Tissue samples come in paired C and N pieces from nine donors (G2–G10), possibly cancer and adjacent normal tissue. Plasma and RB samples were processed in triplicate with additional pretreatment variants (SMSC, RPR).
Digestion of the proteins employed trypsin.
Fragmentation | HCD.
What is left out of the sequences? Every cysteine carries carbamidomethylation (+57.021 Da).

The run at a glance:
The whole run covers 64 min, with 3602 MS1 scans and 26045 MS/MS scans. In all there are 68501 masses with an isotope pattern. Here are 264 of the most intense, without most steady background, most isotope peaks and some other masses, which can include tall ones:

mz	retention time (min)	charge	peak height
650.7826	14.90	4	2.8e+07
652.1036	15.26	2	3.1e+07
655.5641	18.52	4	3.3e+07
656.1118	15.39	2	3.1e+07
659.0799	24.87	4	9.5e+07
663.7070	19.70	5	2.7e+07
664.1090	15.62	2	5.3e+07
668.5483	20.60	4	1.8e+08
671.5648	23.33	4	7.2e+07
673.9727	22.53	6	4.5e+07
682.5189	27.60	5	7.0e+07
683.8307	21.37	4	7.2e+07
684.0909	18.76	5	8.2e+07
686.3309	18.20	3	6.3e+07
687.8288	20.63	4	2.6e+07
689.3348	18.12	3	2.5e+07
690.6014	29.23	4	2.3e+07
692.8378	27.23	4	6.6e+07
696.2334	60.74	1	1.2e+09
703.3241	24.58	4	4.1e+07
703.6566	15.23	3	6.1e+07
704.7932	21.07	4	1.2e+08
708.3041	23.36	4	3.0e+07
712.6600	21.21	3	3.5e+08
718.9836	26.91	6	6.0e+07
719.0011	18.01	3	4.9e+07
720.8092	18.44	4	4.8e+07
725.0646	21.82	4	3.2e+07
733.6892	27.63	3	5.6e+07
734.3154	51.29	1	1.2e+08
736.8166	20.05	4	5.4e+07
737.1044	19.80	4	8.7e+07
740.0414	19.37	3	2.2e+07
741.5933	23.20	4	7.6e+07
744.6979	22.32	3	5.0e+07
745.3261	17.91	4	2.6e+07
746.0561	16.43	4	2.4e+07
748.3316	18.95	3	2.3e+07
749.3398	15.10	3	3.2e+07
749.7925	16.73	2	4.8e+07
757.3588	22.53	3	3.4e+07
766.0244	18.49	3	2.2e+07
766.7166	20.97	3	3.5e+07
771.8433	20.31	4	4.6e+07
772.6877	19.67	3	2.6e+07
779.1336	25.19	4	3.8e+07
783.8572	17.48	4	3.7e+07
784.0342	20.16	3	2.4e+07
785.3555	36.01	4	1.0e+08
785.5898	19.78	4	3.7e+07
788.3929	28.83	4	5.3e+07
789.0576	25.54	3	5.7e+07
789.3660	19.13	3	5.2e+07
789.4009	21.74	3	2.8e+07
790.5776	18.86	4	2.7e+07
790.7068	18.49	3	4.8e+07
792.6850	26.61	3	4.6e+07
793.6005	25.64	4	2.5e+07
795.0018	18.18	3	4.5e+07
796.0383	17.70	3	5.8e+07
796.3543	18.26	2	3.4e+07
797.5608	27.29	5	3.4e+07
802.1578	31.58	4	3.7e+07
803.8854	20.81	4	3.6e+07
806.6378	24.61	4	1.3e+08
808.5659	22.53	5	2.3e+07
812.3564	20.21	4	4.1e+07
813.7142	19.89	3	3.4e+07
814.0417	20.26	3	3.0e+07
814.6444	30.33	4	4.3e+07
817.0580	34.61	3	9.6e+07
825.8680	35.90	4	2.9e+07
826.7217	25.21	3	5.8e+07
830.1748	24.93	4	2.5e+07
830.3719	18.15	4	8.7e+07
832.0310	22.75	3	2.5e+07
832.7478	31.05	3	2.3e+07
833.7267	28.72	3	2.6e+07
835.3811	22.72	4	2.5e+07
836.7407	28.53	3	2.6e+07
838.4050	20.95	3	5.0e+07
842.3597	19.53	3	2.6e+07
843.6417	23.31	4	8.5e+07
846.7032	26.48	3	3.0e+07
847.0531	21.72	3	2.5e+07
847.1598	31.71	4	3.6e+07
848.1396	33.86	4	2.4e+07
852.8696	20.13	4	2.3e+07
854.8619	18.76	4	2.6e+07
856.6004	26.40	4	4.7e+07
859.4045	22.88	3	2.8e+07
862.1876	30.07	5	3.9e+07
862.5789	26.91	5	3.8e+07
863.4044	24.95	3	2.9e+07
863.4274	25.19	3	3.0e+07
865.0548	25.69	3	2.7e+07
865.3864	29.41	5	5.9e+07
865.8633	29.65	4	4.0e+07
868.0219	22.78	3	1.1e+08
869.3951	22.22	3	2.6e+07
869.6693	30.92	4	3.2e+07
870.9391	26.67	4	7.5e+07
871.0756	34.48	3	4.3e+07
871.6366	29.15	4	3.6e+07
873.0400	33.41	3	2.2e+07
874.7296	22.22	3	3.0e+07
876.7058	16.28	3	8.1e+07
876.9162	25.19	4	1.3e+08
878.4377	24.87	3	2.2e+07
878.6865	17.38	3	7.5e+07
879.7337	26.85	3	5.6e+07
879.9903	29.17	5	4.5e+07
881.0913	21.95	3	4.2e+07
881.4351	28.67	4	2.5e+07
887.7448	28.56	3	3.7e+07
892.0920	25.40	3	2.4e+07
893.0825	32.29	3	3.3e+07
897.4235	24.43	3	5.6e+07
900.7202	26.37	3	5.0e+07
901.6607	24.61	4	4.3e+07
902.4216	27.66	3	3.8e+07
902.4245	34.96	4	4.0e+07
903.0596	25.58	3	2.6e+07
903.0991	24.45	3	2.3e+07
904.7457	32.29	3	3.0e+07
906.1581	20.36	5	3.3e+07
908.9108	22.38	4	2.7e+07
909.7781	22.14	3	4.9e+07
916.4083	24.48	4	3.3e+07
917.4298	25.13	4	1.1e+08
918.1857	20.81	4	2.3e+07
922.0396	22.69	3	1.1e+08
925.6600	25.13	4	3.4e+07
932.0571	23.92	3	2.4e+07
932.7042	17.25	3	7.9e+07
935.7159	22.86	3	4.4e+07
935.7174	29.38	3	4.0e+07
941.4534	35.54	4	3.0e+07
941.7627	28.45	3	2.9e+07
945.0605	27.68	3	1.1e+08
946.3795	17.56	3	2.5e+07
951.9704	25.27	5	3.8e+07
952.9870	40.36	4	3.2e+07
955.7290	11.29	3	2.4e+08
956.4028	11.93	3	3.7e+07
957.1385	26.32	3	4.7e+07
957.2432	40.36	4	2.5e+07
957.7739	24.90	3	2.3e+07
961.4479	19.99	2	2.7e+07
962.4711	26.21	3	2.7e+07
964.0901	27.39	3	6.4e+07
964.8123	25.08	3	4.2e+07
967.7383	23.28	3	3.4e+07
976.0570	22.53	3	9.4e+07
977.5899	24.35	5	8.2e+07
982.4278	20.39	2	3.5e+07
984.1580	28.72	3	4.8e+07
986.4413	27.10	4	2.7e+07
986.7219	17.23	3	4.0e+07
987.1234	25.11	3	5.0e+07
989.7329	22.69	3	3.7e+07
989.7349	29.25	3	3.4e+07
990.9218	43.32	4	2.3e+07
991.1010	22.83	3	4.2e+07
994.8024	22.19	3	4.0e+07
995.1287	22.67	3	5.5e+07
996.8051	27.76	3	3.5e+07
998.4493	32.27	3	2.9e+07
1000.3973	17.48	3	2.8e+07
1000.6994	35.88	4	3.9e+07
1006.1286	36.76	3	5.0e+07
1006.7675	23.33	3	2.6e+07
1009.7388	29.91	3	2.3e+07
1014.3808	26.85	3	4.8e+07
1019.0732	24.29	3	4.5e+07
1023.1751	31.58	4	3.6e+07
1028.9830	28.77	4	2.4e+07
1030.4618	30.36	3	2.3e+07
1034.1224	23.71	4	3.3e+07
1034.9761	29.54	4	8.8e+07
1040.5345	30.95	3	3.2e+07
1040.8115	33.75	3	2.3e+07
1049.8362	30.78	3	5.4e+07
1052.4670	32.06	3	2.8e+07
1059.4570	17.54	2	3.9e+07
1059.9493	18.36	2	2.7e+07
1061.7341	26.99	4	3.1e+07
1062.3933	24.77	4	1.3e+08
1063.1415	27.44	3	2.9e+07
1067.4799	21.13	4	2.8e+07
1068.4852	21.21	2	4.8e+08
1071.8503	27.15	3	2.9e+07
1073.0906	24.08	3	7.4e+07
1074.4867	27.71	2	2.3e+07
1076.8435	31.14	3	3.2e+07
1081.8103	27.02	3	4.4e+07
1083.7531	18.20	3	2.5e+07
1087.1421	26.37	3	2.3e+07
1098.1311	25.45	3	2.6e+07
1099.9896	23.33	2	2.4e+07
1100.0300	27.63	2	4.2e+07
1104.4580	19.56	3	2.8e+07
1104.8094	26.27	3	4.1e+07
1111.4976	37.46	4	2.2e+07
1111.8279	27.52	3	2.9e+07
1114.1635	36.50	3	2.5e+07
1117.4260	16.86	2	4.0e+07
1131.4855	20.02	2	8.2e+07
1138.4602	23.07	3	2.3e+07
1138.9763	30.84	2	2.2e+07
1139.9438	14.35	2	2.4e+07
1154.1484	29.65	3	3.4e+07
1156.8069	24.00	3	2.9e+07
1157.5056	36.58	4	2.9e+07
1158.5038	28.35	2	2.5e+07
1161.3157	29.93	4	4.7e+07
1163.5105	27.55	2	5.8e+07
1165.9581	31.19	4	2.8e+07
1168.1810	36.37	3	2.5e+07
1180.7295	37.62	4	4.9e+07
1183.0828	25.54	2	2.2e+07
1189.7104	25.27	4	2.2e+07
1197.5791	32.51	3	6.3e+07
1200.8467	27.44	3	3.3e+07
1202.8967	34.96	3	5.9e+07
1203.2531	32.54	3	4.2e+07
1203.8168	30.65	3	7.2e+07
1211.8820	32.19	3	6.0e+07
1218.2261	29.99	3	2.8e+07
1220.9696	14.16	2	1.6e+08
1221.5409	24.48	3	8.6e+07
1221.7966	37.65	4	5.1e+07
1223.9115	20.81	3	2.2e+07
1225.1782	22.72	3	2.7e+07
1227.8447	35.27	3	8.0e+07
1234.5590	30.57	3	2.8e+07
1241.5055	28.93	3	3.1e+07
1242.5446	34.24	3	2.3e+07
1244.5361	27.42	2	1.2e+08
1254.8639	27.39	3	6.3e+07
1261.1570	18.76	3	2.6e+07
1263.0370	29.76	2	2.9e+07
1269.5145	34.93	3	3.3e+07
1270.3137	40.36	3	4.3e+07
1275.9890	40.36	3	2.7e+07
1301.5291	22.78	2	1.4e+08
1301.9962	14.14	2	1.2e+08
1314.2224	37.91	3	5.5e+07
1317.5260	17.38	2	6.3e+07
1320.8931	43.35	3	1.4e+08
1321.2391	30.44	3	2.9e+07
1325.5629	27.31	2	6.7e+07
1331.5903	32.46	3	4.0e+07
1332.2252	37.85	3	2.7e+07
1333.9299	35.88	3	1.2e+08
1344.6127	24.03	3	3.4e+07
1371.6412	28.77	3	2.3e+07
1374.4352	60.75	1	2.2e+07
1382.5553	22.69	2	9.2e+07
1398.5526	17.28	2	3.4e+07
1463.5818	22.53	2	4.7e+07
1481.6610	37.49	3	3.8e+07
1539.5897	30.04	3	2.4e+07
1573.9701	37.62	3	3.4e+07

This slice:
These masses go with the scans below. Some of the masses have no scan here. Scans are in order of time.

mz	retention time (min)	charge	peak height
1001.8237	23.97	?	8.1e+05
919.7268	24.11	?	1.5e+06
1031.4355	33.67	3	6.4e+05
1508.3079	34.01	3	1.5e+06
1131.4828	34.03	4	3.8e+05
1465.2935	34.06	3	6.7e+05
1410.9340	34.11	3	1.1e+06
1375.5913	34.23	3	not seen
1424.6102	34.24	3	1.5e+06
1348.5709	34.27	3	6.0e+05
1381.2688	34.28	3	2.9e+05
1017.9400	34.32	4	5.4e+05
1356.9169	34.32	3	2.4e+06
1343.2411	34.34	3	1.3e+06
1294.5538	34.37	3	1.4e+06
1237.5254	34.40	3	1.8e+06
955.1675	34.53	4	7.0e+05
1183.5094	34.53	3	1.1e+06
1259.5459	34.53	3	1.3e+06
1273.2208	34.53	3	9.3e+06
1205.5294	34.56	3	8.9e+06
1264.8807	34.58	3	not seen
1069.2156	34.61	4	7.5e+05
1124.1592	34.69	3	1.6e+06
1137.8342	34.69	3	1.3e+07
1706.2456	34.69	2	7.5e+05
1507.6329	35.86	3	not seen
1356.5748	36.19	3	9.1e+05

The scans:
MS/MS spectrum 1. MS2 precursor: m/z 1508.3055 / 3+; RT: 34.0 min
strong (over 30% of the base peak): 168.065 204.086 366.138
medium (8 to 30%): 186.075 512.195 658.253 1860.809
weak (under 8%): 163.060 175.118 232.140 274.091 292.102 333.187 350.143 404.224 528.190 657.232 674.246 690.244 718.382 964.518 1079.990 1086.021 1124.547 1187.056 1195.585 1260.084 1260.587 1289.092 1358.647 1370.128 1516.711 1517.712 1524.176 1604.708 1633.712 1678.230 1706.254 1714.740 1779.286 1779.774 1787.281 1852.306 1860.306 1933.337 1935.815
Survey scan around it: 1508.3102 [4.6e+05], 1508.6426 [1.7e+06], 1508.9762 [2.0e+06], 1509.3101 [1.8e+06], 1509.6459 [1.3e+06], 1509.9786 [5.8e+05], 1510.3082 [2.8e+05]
First choice: ITPNNN(+2350.83)GTYACFVSNLATGR isolated at M+2 [0.90]
Ion assignments: [(168.065, "HexNAc-2H2O oxonium"), (175.118, "y1"), (186.075, "HexNAc-H2O oxonium"), (204.086, "HexNAc oxonium"), (232.140, "y2"), (274.091, "NeuAc-H2O oxonium"), (292.102, "NeuAc oxonium"), (333.187, "y3"), (366.138, "HexHexNAc oxonium"), (404.224, "y4"), (512.195, "HexHexNAcFuc oxonium"), (528.190, "Hex2HexNAc oxonium"), (657.232, "HexHexNAcNeuAc oxonium"), (718.382, "y7"), (964.518, "y9"), (1124.547, "y10"), (1187.056, "Y1(2+)"), (1195.585, "y11"), (1260.084, "Y1+Fuc(2+)"), (1260.587, "Y1+Fuc(2+) M+1"), (1358.647, "y12"), (1516.711, "y14"), (1517.712, "y14 M+1")]

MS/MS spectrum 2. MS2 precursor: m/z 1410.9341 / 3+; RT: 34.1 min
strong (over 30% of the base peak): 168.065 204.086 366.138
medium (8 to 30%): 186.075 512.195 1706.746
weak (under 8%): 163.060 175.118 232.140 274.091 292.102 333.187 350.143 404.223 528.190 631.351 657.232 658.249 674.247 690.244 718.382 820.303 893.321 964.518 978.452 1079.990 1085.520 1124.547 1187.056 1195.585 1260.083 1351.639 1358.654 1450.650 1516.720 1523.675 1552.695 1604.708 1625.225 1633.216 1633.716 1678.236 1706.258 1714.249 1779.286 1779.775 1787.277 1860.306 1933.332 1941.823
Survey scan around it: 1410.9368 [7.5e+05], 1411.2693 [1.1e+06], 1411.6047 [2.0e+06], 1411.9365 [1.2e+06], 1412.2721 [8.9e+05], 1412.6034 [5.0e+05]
First choice: ITPNNN(+2059.73)GTYACFVSNLATGR isolated at M+1 [0.90]
Ion assignments: [(168.065, "HexNAc-2H2O oxonium"), (175.118, "y1"), (186.075, "HexNAc-H2O oxonium"), (204.086, "HexNAc oxonium"), (232.140, "y2"), (274.091, "NeuAc-H2O oxonium"), (292.102, "NeuAc oxonium"), (333.187, "y3"), (366.138, "HexHexNAc oxonium"), (404.223, "y4"), (512.195, "HexHexNAcFuc oxonium"), (528.190, "Hex2HexNAc oxonium"), (631.351, "y6"), (657.232, "HexHexNAcNeuAc oxonium"), (718.382, "y7"), (964.518, "y9"), (978.452, "y18(2+)"), (1085.520, "Y0(2+)"), (1124.547, "y10"), (1187.056, "Y1(2+)"), (1195.585, "y11"), (1260.083, "Y1+Fuc(2+)"), (1358.654, "y12"), (1450.650, "Y4(2+)"), (1516.720, "y14")]

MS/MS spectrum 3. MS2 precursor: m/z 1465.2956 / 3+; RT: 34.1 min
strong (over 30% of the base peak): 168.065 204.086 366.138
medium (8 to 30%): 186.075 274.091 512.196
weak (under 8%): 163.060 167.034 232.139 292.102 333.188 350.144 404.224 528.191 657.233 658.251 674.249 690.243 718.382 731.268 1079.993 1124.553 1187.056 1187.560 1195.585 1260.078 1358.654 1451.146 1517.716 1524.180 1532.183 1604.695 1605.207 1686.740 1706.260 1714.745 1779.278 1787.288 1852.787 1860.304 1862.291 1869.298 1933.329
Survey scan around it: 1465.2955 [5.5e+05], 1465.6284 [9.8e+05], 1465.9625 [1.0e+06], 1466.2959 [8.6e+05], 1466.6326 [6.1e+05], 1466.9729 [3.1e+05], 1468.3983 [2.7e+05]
First choice: ITPNNNGTYACFVSNLATGR plus an N-glycan near 2223 Da; its composition is open, taking the precursor as the M+1 isotope peak [0.90]
Ion assignments: [(168.065, "HexNAc-2H2O oxonium"), (186.075, "HexNAc-H2O oxonium"), (204.086, "HexNAc oxonium"), (232.139, "y2"), (333.188, "y3"), (366.138, "HexHexNAc oxonium"), (404.224, "y4"), (512.196, "HexHexNAcFuc oxonium"), (528.191, "Hex2HexNAc oxonium"), (718.382, "y7"), (1124.553, "y10"), (1187.056, "Y1(2+)"), (1187.560, "Y1(2+) M+1"), (1195.585, "y11"), (1260.078, "Y1+Fuc(2+)"), (1358.654, "y12")]

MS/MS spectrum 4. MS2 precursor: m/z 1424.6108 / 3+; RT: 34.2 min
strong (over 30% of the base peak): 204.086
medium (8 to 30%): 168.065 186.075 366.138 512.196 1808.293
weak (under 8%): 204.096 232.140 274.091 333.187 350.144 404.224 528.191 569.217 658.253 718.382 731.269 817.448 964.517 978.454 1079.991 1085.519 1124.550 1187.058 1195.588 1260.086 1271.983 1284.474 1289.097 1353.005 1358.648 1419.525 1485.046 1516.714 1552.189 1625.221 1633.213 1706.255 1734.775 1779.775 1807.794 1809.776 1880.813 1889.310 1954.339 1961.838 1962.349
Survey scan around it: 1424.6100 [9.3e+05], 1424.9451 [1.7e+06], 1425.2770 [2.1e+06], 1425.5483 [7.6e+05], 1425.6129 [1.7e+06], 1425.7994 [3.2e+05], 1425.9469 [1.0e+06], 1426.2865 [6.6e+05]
First choice: ITPNNNGTYACFVSNLATGR plus an N-glycan near 2102 Da; its composition is open [0.90]
Ion assignments: [(168.065, "HexNAc-2H2O oxonium"), (186.075, "HexNAc-H2O oxonium"), (204.086, "HexNAc oxonium"), (232.140, "y2"), (333.187, "y3"), (366.138, "HexHexNAc oxonium"), (404.224, "y4"), (512.196, "HexHexNAcFuc oxonium"), (528.191, "Hex2HexNAc oxonium"), (718.382, "y7"), (817.448, "y8"), (964.517, "y9"), (978.454, "y18(2+)"), (1085.519, "Y0(2+)"), (1124.550, "y10"), (1187.058, "Y1(2+)"), (1195.588, "y11"), (1260.086, "Y1+Fuc(2+)"), (1358.648, "y12"), (1516.714, "y14")]

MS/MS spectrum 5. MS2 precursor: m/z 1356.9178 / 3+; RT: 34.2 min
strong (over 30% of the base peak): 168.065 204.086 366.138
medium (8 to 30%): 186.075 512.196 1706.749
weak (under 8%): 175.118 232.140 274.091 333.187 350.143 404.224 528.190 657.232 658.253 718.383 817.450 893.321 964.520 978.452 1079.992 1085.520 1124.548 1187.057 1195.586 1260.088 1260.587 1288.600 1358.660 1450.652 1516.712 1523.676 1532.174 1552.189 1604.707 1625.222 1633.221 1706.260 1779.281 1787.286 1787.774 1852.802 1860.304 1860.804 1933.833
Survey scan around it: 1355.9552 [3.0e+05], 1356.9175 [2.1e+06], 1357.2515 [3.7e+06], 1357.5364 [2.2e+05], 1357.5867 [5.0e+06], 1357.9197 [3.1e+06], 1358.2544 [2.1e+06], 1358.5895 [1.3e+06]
First choice: ITPNNNGTYACFVSNLATGR with an N-glycan of about 1899 Da, composition not settled [0.90]
Ion assignments: [(168.065, "HexNAc-2H2O oxonium"), (175.118, "y1"), (186.075, "HexNAc-H2O oxonium"), (204.086, "HexNAc oxonium"), (232.140, "y2"), (333.187, "y3"), (366.138, "HexHexNAc oxonium"), (404.224, "y4"), (512.196, "HexHexNAcFuc oxonium"), (528.190, "Hex2HexNAc oxonium"), (718.383, "y7"), (817.450, "y8"), (964.520, "y9"), (978.452, "y18(2+)"), (1085.520, "Y0(2+)"), (1124.548, "y10"), (1187.057, "Y1(2+)"), (1195.586, "y11"), (1260.088, "Y1+Fuc(2+)"), (1260.587, "Y1+Fuc(2+) M+1"), (1288.600, "Y2(2+)"), (1358.660, "y12"), (1450.652, "Y4(2+)"), (1516.712, "y14")]

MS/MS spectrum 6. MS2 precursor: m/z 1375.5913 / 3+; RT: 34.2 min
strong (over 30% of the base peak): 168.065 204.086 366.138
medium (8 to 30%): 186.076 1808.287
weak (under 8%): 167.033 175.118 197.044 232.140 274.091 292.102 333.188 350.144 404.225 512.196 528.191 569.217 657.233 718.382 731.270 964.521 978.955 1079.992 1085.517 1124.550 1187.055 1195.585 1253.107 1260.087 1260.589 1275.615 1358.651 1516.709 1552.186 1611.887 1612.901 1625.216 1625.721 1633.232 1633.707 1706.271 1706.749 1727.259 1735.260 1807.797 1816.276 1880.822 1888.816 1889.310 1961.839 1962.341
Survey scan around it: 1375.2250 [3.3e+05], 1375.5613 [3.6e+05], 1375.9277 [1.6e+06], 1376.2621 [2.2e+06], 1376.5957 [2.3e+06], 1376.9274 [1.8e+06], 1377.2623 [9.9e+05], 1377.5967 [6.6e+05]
First choice: ITPNNNGTYACFVSNLATGR plus an N-glycan near 1955 Da; its composition is open [0.90]
Ion assignments: [(168.065, "HexNAc-2H2O oxonium"), (175.118, "y1"), (186.076, "HexNAc-H2O oxonium"), (204.086, "HexNAc oxonium"), (232.140, "y2"), (274.091, "NeuAc-H2O oxonium"), (292.102, "NeuAc oxonium"), (333.188, "y3"), (366.138, "HexHexNAc oxonium"), (404.225, "y4"), (528.191, "Hex2HexNAc oxonium"), (657.233, "HexHexNAcNeuAc oxonium"), (718.382, "y7"), (964.521, "y9"), (1085.517, "Y0(2+)"), (1124.550, "y10"), (1187.055, "Y1(2+)"), (1195.585, "y11"), (1358.651, "y12"), (1516.709, "y14")]

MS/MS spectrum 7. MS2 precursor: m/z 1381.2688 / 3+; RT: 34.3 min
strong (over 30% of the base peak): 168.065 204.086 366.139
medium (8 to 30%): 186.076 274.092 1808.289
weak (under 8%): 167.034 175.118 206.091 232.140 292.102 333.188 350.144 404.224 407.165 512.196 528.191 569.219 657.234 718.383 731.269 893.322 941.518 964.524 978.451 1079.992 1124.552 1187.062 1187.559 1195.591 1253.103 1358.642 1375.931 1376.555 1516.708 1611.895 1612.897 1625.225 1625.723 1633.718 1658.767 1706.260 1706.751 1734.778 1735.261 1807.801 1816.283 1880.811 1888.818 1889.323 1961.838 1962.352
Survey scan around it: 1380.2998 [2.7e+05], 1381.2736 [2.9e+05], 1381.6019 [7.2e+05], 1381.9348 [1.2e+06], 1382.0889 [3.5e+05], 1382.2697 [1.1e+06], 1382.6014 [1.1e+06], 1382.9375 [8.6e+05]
First choice: none found

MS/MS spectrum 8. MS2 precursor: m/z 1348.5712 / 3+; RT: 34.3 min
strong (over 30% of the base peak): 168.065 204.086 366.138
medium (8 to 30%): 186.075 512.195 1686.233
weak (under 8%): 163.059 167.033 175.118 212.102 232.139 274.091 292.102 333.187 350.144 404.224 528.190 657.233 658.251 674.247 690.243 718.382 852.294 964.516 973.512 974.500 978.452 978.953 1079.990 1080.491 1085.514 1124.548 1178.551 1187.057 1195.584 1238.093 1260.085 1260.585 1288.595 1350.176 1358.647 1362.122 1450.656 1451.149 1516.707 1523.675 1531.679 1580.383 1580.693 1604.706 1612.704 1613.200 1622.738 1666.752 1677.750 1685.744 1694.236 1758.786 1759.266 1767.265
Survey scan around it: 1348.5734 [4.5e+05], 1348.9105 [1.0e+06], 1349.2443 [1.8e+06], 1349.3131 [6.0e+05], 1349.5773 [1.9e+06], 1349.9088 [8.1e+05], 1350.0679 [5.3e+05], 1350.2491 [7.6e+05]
First choice: ITPNNNGTYACFVSNLATGR carrying about 1874 Da of N-glycan of unsettled composition [0.90]
Ion assignments: [(168.065, "HexNAc-2H2O oxonium"), (175.118, "y1"), (186.075, "HexNAc-H2O oxonium"), (204.086, "HexNAc oxonium"), (212.102, "internal PN"), (232.139, "y2"), (333.187, "y3"), (366.138, "HexHexNAc oxonium"), (404.224, "y4"), (512.195, "HexHexNAcFuc oxonium"), (528.190, "Hex2HexNAc oxonium"), (718.382, "y7"), (964.516, "y9"), (978.452, "y18(2+)"), (978.953, "y18(2+) M+1"), (1085.514, "Y0(2+)"), (1124.548, "y10"), (1178.551, "y11-17"), (1187.057, "Y1(2+)"), (1195.584, "y11"), (1260.085, "Y1+Fuc(2+)"), (1260.585, "Y1+Fuc(2+) M+1"), (1288.595, "Y2(2+)"), (1358.647, "y12"), (1450.656, "Y4(2+)"), (1451.149, "Y4(2+) M+1"), (1516.707, "y14"), (1531.679, "Y5(2+)")]

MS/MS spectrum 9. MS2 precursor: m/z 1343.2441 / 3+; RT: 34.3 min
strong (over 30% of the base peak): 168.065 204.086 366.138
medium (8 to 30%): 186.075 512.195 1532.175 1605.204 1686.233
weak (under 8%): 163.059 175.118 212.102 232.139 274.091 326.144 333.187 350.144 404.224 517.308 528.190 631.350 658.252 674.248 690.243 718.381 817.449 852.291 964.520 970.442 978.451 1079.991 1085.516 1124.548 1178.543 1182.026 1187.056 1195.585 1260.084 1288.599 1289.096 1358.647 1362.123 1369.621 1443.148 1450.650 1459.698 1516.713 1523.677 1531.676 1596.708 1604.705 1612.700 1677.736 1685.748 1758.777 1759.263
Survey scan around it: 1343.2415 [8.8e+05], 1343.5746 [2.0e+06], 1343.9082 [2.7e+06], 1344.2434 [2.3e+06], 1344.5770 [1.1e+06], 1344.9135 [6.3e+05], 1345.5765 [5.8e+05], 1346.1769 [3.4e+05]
First choice: ITPNNNGTYACFVSNLATGR with an N-glycan of about 1858 Da, composition not settled [0.90]
Ion assignments: [(168.065, "HexNAc-2H2O oxonium"), (175.118, "y1"), (186.075, "HexNAc-H2O oxonium"), (204.086, "HexNAc oxonium"), (212.102, "internal PN"), (232.139, "y2"), (326.144, "internal PNN"), (333.187, "y3"), (366.138, "HexHexNAc oxonium"), (404.224, "y4"), (512.195, "HexHexNAcFuc oxonium"), (517.308, "y5"), (528.190, "Hex2HexNAc oxonium"), (631.350, "y6"), (718.381, "y7"), (817.449, "y8"), (964.520, "y9"), (978.451, "y18(2+)"), (1085.516, "Y0(2+)"), (1124.548, "y10"), (1187.056, "Y1(2+)"), (1195.585, "y11"), (1260.084, "Y1+Fuc(2+)"), (1288.599, "Y2(2+)"), (1289.096, "Y2(2+) M+1"), (1358.647, "y12"), (1369.621, "Y3(2+)"), (1450.650, "Y4(2+)"), (1459.698, "y13"), (1516.713, "y14"), (1531.676, "Y5(2+)"), (1532.175, "Y5(2+) M+1")]

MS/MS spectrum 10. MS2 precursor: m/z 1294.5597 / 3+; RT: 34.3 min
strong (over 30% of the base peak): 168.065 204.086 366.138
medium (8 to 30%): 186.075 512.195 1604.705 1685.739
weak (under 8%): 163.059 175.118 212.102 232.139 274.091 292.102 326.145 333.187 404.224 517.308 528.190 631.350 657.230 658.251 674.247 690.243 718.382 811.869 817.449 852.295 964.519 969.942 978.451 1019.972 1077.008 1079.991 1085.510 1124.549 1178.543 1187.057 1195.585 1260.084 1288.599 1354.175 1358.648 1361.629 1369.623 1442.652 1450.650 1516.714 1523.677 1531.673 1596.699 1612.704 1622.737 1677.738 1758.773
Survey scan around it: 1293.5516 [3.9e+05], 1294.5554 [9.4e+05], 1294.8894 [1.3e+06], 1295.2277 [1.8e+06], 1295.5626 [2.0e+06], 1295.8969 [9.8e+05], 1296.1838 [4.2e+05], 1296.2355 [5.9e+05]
First choice: ITPNNNGTYACFVSNLATGR carrying about 1712 Da of N-glycan of unsettled composition [0.90]
Ion assignments: [(168.065, "HexNAc-2H2O oxonium"), (175.118, "y1"), (186.075, "HexNAc-H2O oxonium"), (204.086, "HexNAc oxonium"), (212.102, "internal PN"), (232.139, "y2"), (326.145, "internal PNN"), (333.187, "y3"), (366.138, "HexHexNAc oxonium"), (404.224, "y4"), (512.195, "HexHexNAcFuc oxonium"), (517.308, "y5"), (528.190, "Hex2HexNAc oxonium"), (631.350, "y6"), (718.382, "y7"), (817.449, "y8"), (964.519, "y9"), (969.942, "y18-17(2+)"), (978.451, "y18(2+)"), (1019.972, "y19-18(2+)"), (1085.510, "Y0(2+)"), (1124.549, "y10"), (1187.057, "Y1(2+)"), (1195.585, "y11"), (1260.084, "Y1+Fuc(2+)"), (1288.599, "Y2(2+)"), (1358.648, "y12"), (1361.629, "Y2+Fuc(2+)"), (1369.623, "Y3(2+)"), (1450.650, "Y4(2+)"), (1516.714, "y14"), (1531.673, "Y5(2+)")]

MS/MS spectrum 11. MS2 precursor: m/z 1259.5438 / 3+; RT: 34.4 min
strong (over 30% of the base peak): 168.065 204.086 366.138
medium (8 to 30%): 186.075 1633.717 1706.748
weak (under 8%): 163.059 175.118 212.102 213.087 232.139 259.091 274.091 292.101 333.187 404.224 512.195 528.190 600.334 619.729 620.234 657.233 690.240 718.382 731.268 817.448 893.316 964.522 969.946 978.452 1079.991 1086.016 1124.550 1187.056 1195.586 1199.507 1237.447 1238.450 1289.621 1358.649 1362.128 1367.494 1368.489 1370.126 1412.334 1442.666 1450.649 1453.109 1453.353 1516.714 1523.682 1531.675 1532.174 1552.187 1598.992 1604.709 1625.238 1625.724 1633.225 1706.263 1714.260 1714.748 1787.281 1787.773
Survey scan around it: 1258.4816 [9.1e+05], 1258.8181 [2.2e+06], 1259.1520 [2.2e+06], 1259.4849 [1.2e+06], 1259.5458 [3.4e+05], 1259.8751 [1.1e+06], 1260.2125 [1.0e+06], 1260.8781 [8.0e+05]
First choice: ITPNNNGTYACFVSNLATGR, glycosylated (about 1607 Da of glycan, composition uncertain) [0.90]
Ion assignments: [(168.065, "HexNAc-2H2O oxonium"), (175.118, "y1"), (186.075, "HexNAc-H2O oxonium"), (204.086, "HexNAc oxonium"), (212.102, "internal PN"), (232.139, "y2"), (333.187, "y3"), (366.138, "HexHexNAc oxonium"), (404.224, "y4"), (512.195, "HexHexNAcFuc oxonium"), (528.190, "Hex2HexNAc oxonium"), (718.382, "y7"), (817.448, "y8"), (964.522, "y9"), (969.946, "y18-17(2+)"), (978.452, "y18(2+)"), (1124.550, "y10"), (1187.056, "Y1(2+)"), (1195.586, "y11"), (1358.649, "y12"), (1442.666, "y13-17"), (1450.649, "Y4(2+)"), (1516.714, "y14"), (1531.675, "Y5(2+)"), (1532.174, "Y5(2+) M+1")]

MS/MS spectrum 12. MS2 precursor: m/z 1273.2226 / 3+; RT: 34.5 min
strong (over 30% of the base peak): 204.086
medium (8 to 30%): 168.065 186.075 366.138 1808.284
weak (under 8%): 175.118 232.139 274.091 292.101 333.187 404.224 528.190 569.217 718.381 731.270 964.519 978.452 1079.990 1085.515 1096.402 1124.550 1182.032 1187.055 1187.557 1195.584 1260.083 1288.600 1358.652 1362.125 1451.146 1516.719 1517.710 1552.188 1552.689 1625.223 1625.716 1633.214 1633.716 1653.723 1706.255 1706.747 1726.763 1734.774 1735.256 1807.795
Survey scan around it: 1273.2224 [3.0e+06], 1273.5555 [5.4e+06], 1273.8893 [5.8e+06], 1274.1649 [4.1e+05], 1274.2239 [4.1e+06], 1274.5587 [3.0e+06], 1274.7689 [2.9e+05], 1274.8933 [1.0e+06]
First choice: ITPNNNGTYACFVSNLATGR plus an N-glycan near 1648 Da; its composition is open [0.90]
Ion assignments: [(168.065, "HexNAc-2H2O oxonium"), (175.118, "y1"), (186.075, "HexNAc-H2O oxonium"), (204.086, "HexNAc oxonium"), (232.139, "y2"), (333.187, "y3"), (366.138, "HexHexNAc oxonium"), (404.224, "y4"), (528.190, "Hex2HexNAc oxonium"), (718.381, "y7"), (964.519, "y9"), (978.452, "y18(2+)"), (1085.515, "Y0(2+)"), (1124.550, "y10"), (1187.055, "Y1(2+)"), (1187.557, "Y1(2+) M+1"), (1195.584, "y11"), (1260.083, "Y1+Fuc(2+)"), (1288.600, "Y2(2+)"), (1358.652, "y12"), (1516.719, "y14"), (1517.710, "y14 M+1"), (1653.723, "b15")]

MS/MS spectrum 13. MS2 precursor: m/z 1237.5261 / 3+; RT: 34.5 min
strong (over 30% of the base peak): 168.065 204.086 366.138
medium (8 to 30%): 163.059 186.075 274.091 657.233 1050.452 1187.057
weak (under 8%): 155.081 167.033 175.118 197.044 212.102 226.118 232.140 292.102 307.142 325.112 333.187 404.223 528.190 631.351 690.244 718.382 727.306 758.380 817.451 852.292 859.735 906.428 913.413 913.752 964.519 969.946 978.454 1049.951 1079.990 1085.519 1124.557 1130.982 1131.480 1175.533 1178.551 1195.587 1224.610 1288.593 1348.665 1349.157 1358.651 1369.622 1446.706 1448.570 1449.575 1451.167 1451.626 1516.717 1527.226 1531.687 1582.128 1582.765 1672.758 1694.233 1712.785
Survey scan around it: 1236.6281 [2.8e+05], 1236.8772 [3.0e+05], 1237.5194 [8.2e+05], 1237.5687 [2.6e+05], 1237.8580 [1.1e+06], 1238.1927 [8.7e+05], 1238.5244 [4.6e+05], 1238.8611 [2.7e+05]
First choice: ITPNNNGTYACFVSNLATGR with an N-glycan of about 1541 Da, composition not settled [0.90]
Ion assignments: [(168.065, "HexNAc-2H2O oxonium"), (175.118, "y1"), (186.075, "HexNAc-H2O oxonium"), (204.086, "HexNAc oxonium"), (212.102, "internal PN"), (232.140, "y2"), (333.187, "y3"), (366.138, "HexHexNAc oxonium"), (404.223, "y4"), (528.190, "Hex2HexNAc oxonium"), (631.351, "y6"), (718.382, "y7"), (817.451, "y8"), (913.413, "Y3(3+)"), (913.752, "Y3(3+) M+1"), (964.519, "y9"), (969.946, "y18-17(2+)"), (978.454, "y18(2+)"), (1085.519, "Y0(2+)"), (1124.557, "y10"), (1178.551, "y11-17"), (1187.057, "Y1(2+)"), (1195.587, "y11"), (1288.593, "Y2(2+)"), (1358.651, "y12"), (1369.622, "Y3(2+)"), (1516.717, "y14"), (1531.687, "Y5(2+)")]

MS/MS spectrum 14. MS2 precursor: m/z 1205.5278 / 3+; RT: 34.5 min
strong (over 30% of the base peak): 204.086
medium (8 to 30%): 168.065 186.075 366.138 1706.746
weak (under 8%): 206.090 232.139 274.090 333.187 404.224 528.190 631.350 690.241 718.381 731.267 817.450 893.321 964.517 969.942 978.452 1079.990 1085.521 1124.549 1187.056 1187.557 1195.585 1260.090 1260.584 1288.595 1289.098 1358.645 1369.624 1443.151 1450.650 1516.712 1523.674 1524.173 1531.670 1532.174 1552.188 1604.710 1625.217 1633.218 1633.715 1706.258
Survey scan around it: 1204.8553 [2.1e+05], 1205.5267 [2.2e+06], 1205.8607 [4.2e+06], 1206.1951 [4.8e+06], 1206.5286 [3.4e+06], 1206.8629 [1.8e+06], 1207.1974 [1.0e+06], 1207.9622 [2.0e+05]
First choice: ITPNNN(+1444.53)GTYACFVSNLATGR [0.90]
Ion assignments: [(168.065, "HexNAc-2H2O oxonium"), (186.075, "HexNAc-H2O oxonium"), (204.086, "HexNAc oxonium"), (232.139, "y2"), (333.187, "y3"), (366.138, "HexHexNAc oxonium"), (404.224, "y4"), (528.190, "Hex2HexNAc oxonium"), (631.350, "y6"), (718.381, "y7"), (817.450, "y8"), (964.517, "y9"), (969.942, "y18-17(2+)"), (978.452, "y18(2+)"), (1085.521, "Y0(2+)"), (1124.549, "y10"), (1187.056, "Y1(2+)"), (1187.557, "Y1(2+) M+1"), (1195.585, "y11"), (1260.090, "Y1+Fuc(2+)"), (1260.584, "Y1+Fuc(2+) M+1"), (1288.595, "Y2(2+)"), (1289.098, "Y2(2+) M+1"), (1358.645, "y12"), (1369.624, "Y3(2+)"), (1450.650, "Y4(2+)"), (1516.712, "y14"), (1531.670, "Y5(2+)"), (1532.174, "Y5(2+) M+1")]

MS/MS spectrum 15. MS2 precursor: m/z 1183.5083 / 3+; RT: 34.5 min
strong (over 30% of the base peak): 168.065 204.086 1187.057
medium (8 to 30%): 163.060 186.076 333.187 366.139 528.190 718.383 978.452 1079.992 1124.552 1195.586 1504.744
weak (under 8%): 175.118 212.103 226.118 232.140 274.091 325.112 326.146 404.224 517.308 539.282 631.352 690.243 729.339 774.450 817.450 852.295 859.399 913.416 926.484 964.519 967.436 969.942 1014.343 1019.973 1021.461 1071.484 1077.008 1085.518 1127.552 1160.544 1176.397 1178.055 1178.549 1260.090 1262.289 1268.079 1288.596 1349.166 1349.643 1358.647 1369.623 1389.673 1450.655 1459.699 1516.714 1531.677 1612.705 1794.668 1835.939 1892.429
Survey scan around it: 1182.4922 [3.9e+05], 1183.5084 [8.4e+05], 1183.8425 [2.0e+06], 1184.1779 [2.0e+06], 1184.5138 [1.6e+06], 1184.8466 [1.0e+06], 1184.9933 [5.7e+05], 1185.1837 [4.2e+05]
First choice: ITPNNNGTYACFVSNLATGR, glycosylated (about 1378 Da of glycan, composition uncertain) [0.90]
Ion assignments: [(168.065, "HexNAc-2H2O oxonium"), (175.118, "y1"), (186.076, "HexNAc-H2O oxonium"), (204.086, "HexNAc oxonium"), (212.103, "internal PN"), (232.140, "y2"), (326.146, "internal PNN"), (333.187, "y3"), (366.139, "HexHexNAc oxonium"), (404.224, "y4"), (517.308, "y5"), (528.190, "Hex2HexNAc oxonium"), (631.352, "y6"), (718.383, "y7"), (817.450, "y8"), (859.399, "Y2(3+)"), (913.416, "Y3(3+)"), (964.519, "y9"), (967.436, "Y4(3+)"), (969.942, "y18-17(2+)"), (978.452, "y18(2+)"), (1019.973, "y19-18(2+)"), (1021.461, "Y5(3+)"), (1085.518, "Y0(2+)"), (1124.552, "y10"), (1178.549, "y11-17"), (1187.057, "Y1(2+)"), (1195.586, "y11"), (1288.596, "Y2(2+)"), (1358.647, "y12"), (1369.623, "Y3(2+)"), (1450.655, "Y4(2+)"), (1459.699, "y13"), (1516.714, "y14"), (1531.677, "Y5(2+)")]

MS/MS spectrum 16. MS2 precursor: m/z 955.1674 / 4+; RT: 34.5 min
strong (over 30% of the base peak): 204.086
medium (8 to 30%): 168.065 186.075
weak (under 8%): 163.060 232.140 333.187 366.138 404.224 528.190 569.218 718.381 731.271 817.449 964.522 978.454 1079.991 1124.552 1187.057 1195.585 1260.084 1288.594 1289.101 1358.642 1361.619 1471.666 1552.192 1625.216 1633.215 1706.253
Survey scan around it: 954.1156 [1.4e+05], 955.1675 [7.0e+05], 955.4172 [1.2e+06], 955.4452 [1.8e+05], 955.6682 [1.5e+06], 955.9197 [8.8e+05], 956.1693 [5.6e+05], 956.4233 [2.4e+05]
First choice: ITPNNN(+1647.61)GTYACFVSNLATGR [0.90]
Ion assignments: [(168.065, "HexNAc-2H2O oxonium"), (186.075, "HexNAc-H2O oxonium"), (204.086, "HexNAc oxonium"), (232.140, "y2"), (333.187, "y3"), (366.138, "HexHexNAc oxonium"), (404.224, "y4"), (528.190, "Hex2HexNAc oxonium"), (718.381, "y7"), (817.449, "y8"), (964.522, "y9"), (978.454, "y18(2+)"), (1124.552, "y10"), (1187.057, "Y1(2+)"), (1195.585, "y11"), (1260.084, "Y1+Fuc(2+)"), (1288.594, "Y2(2+)"), (1289.101, "Y2(2+) M+1"), (1358.642, "y12"), (1361.619, "Y2+Fuc(2+)")]

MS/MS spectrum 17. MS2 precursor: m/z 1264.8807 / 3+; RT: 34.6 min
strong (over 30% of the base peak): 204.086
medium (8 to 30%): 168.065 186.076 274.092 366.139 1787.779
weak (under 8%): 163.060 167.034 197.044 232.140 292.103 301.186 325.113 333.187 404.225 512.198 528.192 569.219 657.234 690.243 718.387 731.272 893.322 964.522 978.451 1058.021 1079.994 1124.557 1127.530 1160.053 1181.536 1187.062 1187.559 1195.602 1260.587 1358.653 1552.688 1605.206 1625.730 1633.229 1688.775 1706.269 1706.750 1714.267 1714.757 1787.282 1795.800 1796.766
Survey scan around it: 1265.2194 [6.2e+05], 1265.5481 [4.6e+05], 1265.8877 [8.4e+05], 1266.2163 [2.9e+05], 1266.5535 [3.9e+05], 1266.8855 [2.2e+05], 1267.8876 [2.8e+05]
First choice: no reliable match

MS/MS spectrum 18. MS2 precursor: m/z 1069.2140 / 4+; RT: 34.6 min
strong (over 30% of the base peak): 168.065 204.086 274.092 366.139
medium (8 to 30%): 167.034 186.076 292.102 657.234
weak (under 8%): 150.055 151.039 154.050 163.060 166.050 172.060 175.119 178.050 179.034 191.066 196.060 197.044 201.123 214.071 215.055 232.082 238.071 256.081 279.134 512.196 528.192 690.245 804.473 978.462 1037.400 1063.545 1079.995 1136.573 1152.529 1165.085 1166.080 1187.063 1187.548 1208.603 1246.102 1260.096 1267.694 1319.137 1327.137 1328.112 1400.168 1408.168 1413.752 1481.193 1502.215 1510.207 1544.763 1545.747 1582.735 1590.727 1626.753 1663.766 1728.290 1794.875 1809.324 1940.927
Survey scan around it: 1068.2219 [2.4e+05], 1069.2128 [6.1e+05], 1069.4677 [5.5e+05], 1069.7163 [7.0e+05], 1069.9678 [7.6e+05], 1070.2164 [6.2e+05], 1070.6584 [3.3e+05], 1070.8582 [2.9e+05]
First choice: no confident match

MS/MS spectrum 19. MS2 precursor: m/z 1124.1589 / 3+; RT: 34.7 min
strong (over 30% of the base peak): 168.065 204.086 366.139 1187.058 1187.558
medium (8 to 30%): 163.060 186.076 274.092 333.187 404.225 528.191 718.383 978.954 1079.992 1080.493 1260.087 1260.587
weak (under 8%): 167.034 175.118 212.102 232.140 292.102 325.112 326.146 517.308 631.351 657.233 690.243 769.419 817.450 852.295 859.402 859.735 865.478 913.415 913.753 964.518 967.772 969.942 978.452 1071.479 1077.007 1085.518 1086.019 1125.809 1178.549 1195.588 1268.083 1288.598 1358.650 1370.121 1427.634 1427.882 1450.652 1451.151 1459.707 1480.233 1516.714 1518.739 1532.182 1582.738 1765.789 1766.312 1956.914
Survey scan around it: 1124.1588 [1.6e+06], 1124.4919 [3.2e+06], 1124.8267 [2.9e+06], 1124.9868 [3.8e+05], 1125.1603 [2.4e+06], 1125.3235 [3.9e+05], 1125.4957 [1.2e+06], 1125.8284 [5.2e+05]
First choice: ITPNNNGTYACFVSNLATGR, glycosylated (about 1200 Da of glycan, composition uncertain) [0.90]
Ion assignments: [(168.065, "HexNAc-2H2O oxonium"), (175.118, "y1"), (186.076, "HexNAc-H2O oxonium"), (204.086, "HexNAc oxonium"), (212.102, "internal PN"), (232.140, "y2"), (326.146, "internal PNN"), (333.187, "y3"), (366.139, "HexHexNAc oxonium"), (404.225, "y4"), (517.308, "y5"), (528.191, "Hex2HexNAc oxonium"), (631.351, "y6"), (718.383, "y7"), (817.450, "y8"), (859.402, "Y2(3+)"), (859.735, "Y2(3+) M+1"), (913.415, "Y3(3+)"), (913.753, "Y3(3+) M+1"), (964.518, "y9"), (969.942, "y18-17(2+)"), (978.452, "y18(2+)"), (978.954, "y18(2+) M+1"), (1085.518, "Y0(2+)"), (1086.019, "Y0(2+) M+1"), (1178.549, "y11-17"), (1187.058, "Y1(2+)"), (1187.558, "Y1(2+) M+1"), (1195.588, "y11"), (1260.087, "Y1+Fuc(2+)"), (1260.587, "Y1+Fuc(2+) M+1"), (1288.598, "Y2(2+)"), (1358.650, "y12"), (1450.652, "Y4(2+)"), (1451.151, "Y4(2+) M+1"), (1459.707, "y13"), (1516.714, "y14")]

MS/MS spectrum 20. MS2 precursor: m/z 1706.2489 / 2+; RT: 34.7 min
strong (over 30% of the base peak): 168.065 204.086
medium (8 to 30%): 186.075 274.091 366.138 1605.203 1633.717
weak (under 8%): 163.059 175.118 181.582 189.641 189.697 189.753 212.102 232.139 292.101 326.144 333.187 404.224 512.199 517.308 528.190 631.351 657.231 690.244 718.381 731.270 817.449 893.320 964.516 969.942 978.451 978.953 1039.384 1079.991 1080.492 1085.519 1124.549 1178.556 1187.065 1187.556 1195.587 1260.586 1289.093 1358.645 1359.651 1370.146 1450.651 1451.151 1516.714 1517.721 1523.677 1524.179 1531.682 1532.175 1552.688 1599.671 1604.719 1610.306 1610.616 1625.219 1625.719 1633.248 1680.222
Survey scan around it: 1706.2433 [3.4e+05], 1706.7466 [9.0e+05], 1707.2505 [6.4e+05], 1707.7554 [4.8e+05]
First choice: ITPNNNGTYACFVSNLATGR plus an N-glycan near 1241 Da; its composition is open [0.90]
Ion assignments: [(168.065, "HexNAc-2H2O oxonium"), (175.118, "y1"), (186.075, "HexNAc-H2O oxonium"), (204.086, "HexNAc oxonium"), (212.102, "internal PN"), (232.139, "y2"), (326.144, "internal PNN"), (333.187, "y3"), (366.138, "HexHexNAc oxonium"), (404.224, "y4"), (512.199, "HexHexNAcFuc oxonium"), (517.308, "y5"), (528.190, "Hex2HexNAc oxonium"), (631.351, "y6"), (718.381, "y7"), (817.449, "y8"), (964.516, "y9"), (969.942, "y18-17(2+)"), (978.451, "y18(2+)"), (978.953, "y18(2+) M+1"), (1085.519, "Y0(2+)"), (1124.549, "y10"), (1178.556, "y11-17"), (1187.065, "Y1(2+)"), (1195.587, "y11"), (1358.645, "y12"), (1359.651, "y12 M+1"), (1450.651, "Y4(2+)"), (1516.714, "y14"), (1517.721, "y14 M+1"), (1531.682, "Y5(2+)")]

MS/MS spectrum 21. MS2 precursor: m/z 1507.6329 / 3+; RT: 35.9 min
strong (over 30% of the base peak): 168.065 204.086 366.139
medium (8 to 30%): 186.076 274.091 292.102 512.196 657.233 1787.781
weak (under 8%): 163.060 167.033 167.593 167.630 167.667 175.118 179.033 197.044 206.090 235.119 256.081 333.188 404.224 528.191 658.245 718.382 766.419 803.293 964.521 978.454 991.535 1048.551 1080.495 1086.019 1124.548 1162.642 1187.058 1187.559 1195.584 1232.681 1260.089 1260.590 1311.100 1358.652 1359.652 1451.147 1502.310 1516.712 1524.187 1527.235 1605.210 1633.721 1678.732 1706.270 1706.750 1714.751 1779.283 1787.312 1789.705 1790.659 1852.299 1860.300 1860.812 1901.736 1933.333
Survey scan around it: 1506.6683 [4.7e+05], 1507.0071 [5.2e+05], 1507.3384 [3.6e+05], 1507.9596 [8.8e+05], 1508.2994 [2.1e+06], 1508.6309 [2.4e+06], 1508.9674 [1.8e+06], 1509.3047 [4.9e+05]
First choice: ITPNNN(+2350.83)GTYACFVSNLATGR [0.90]
Ion assignments: [(168.065, "HexNAc-2H2O oxonium"), (175.118, "y1"), (186.076, "HexNAc-H2O oxonium"), (204.086, "HexNAc oxonium"), (274.091, "NeuAc-H2O oxonium"), (292.102, "NeuAc oxonium"), (333.188, "y3"), (366.139, "HexHexNAc oxonium"), (404.224, "y4"), (512.196, "HexHexNAcFuc oxonium"), (528.191, "Hex2HexNAc oxonium"), (657.233, "HexHexNAcNeuAc oxonium"), (718.382, "y7"), (964.521, "y9"), (978.454, "y18(2+)"), (1124.548, "y10"), (1187.058, "Y1(2+)"), (1187.559, "Y1(2+) M+1"), (1195.584, "y11"), (1260.089, "Y1+Fuc(2+)"), (1260.590, "Y1+Fuc(2+) M+1"), (1358.652, "y12"), (1359.652, "y12 M+1"), (1516.712, "y14")]

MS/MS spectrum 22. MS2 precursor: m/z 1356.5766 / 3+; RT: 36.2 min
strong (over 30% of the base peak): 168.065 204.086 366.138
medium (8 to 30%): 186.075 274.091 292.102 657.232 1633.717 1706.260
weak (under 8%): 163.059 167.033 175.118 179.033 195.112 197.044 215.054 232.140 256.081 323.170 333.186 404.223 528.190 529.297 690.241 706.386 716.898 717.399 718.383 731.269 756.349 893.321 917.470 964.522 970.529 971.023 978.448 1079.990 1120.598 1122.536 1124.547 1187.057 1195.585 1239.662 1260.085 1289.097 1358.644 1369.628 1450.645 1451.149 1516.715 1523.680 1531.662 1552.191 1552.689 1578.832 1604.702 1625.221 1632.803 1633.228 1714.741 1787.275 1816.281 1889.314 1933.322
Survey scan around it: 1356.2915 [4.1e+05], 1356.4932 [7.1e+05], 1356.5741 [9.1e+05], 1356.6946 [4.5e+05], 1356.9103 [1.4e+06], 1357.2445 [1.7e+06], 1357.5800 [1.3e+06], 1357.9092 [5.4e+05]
First choice: ITPNNN(+1897.68)GTYACFVSNLATGR [0.90]
Ion assignments: [(168.065, "HexNAc-2H2O oxonium"), (175.118, "y1"), (186.075, "HexNAc-H2O oxonium"), (204.086, "HexNAc oxonium"), (232.140, "y2"), (274.091, "NeuAc-H2O oxonium"), (292.102, "NeuAc oxonium"), (333.186, "y3"), (366.138, "HexHexNAc oxonium"), (404.223, "y4"), (528.190, "Hex2HexNAc oxonium"), (657.232, "HexHexNAcNeuAc oxonium"), (718.383, "y7"), (964.522, "y9"), (978.448, "y18(2+)"), (1124.547, "y10"), (1187.057, "Y1(2+)"), (1195.585, "y11"), (1260.085, "Y1+Fuc(2+)"), (1358.644, "y12"), (1369.628, "Y3(2+)"), (1450.645, "Y4(2+)"), (1451.149, "Y4(2+) M+1"), (1516.715, "y14"), (1531.662, "Y5(2+)")]

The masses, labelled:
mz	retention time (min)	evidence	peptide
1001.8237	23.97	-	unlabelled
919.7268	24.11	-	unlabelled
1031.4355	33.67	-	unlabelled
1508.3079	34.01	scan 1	ITPNNN(+2350.83)GTYACFVSNLATGR isolated at M+2
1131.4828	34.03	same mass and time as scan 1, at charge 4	ITPNNN(+2350.83)GTYACFVSNLATGR isolated at M+2
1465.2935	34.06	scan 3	ITPNNNGTYACFVSNLATGR carrying about 2223 Da of N-glycan of unsettled composition, taking the precursor as the M+1 isotope peak
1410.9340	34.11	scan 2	ITPNNN(+2059.73)GTYACFVSNLATGR isolated at M+1
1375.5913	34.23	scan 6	ITPNNNGTYACFVSNLATGR, glycosylated (about 1955 Da of glycan, composition uncertain)
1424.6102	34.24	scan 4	ITPNNNGTYACFVSNLATGR, glycosylated (about 2102 Da of glycan, composition uncertain)
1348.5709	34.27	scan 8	ITPNNNGTYACFVSNLATGR plus an N-glycan near 1874 Da; its composition is open
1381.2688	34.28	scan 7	unlabelled
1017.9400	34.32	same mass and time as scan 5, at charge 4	ITPNNNGTYACFVSNLATGR, glycosylated (about 1899 Da of glycan, composition uncertain)
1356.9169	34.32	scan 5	ITPNNNGTYACFVSNLATGR plus an N-glycan near 1899 Da; its composition is open
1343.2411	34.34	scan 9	ITPNNNGTYACFVSNLATGR, glycosylated (about 1858 Da of glycan, composition uncertain)
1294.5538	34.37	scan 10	ITPNNNGTYACFVSNLATGR plus an N-glycan near 1712 Da; its composition is open
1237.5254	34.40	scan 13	ITPNNNGTYACFVSNLATGR with an N-glycan of about 1541 Da, composition not settled
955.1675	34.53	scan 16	ITPNNN(+1647.61)GTYACFVSNLATGR
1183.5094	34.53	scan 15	ITPNNNGTYACFVSNLATGR plus an N-glycan near 1378 Da; its composition is open
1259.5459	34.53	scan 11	ITPNNNGTYACFVSNLATGR, glycosylated (about 1607 Da of glycan, composition uncertain)
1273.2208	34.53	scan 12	ITPNNNGTYACFVSNLATGR plus an N-glycan near 1648 Da; its composition is open
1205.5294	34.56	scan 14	ITPNNN(+1444.53)GTYACFVSNLATGR
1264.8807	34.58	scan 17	unlabelled
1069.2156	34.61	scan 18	unlabelled
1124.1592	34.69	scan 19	ITPNNNGTYACFVSNLATGR, glycosylated (about 1200 Da of glycan, composition uncertain)
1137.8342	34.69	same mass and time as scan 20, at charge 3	ITPNNNGTYACFVSNLATGR with an N-glycan of about 1241 Da, composition not settled
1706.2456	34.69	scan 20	ITPNNNGTYACFVSNLATGR, glycosylated (about 1241 Da of glycan, composition uncertain)
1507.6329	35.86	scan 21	ITPNNN(+2350.83)GTYACFVSNLATGR
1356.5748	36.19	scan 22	ITPNNN(+1897.68)GTYACFVSNLATGR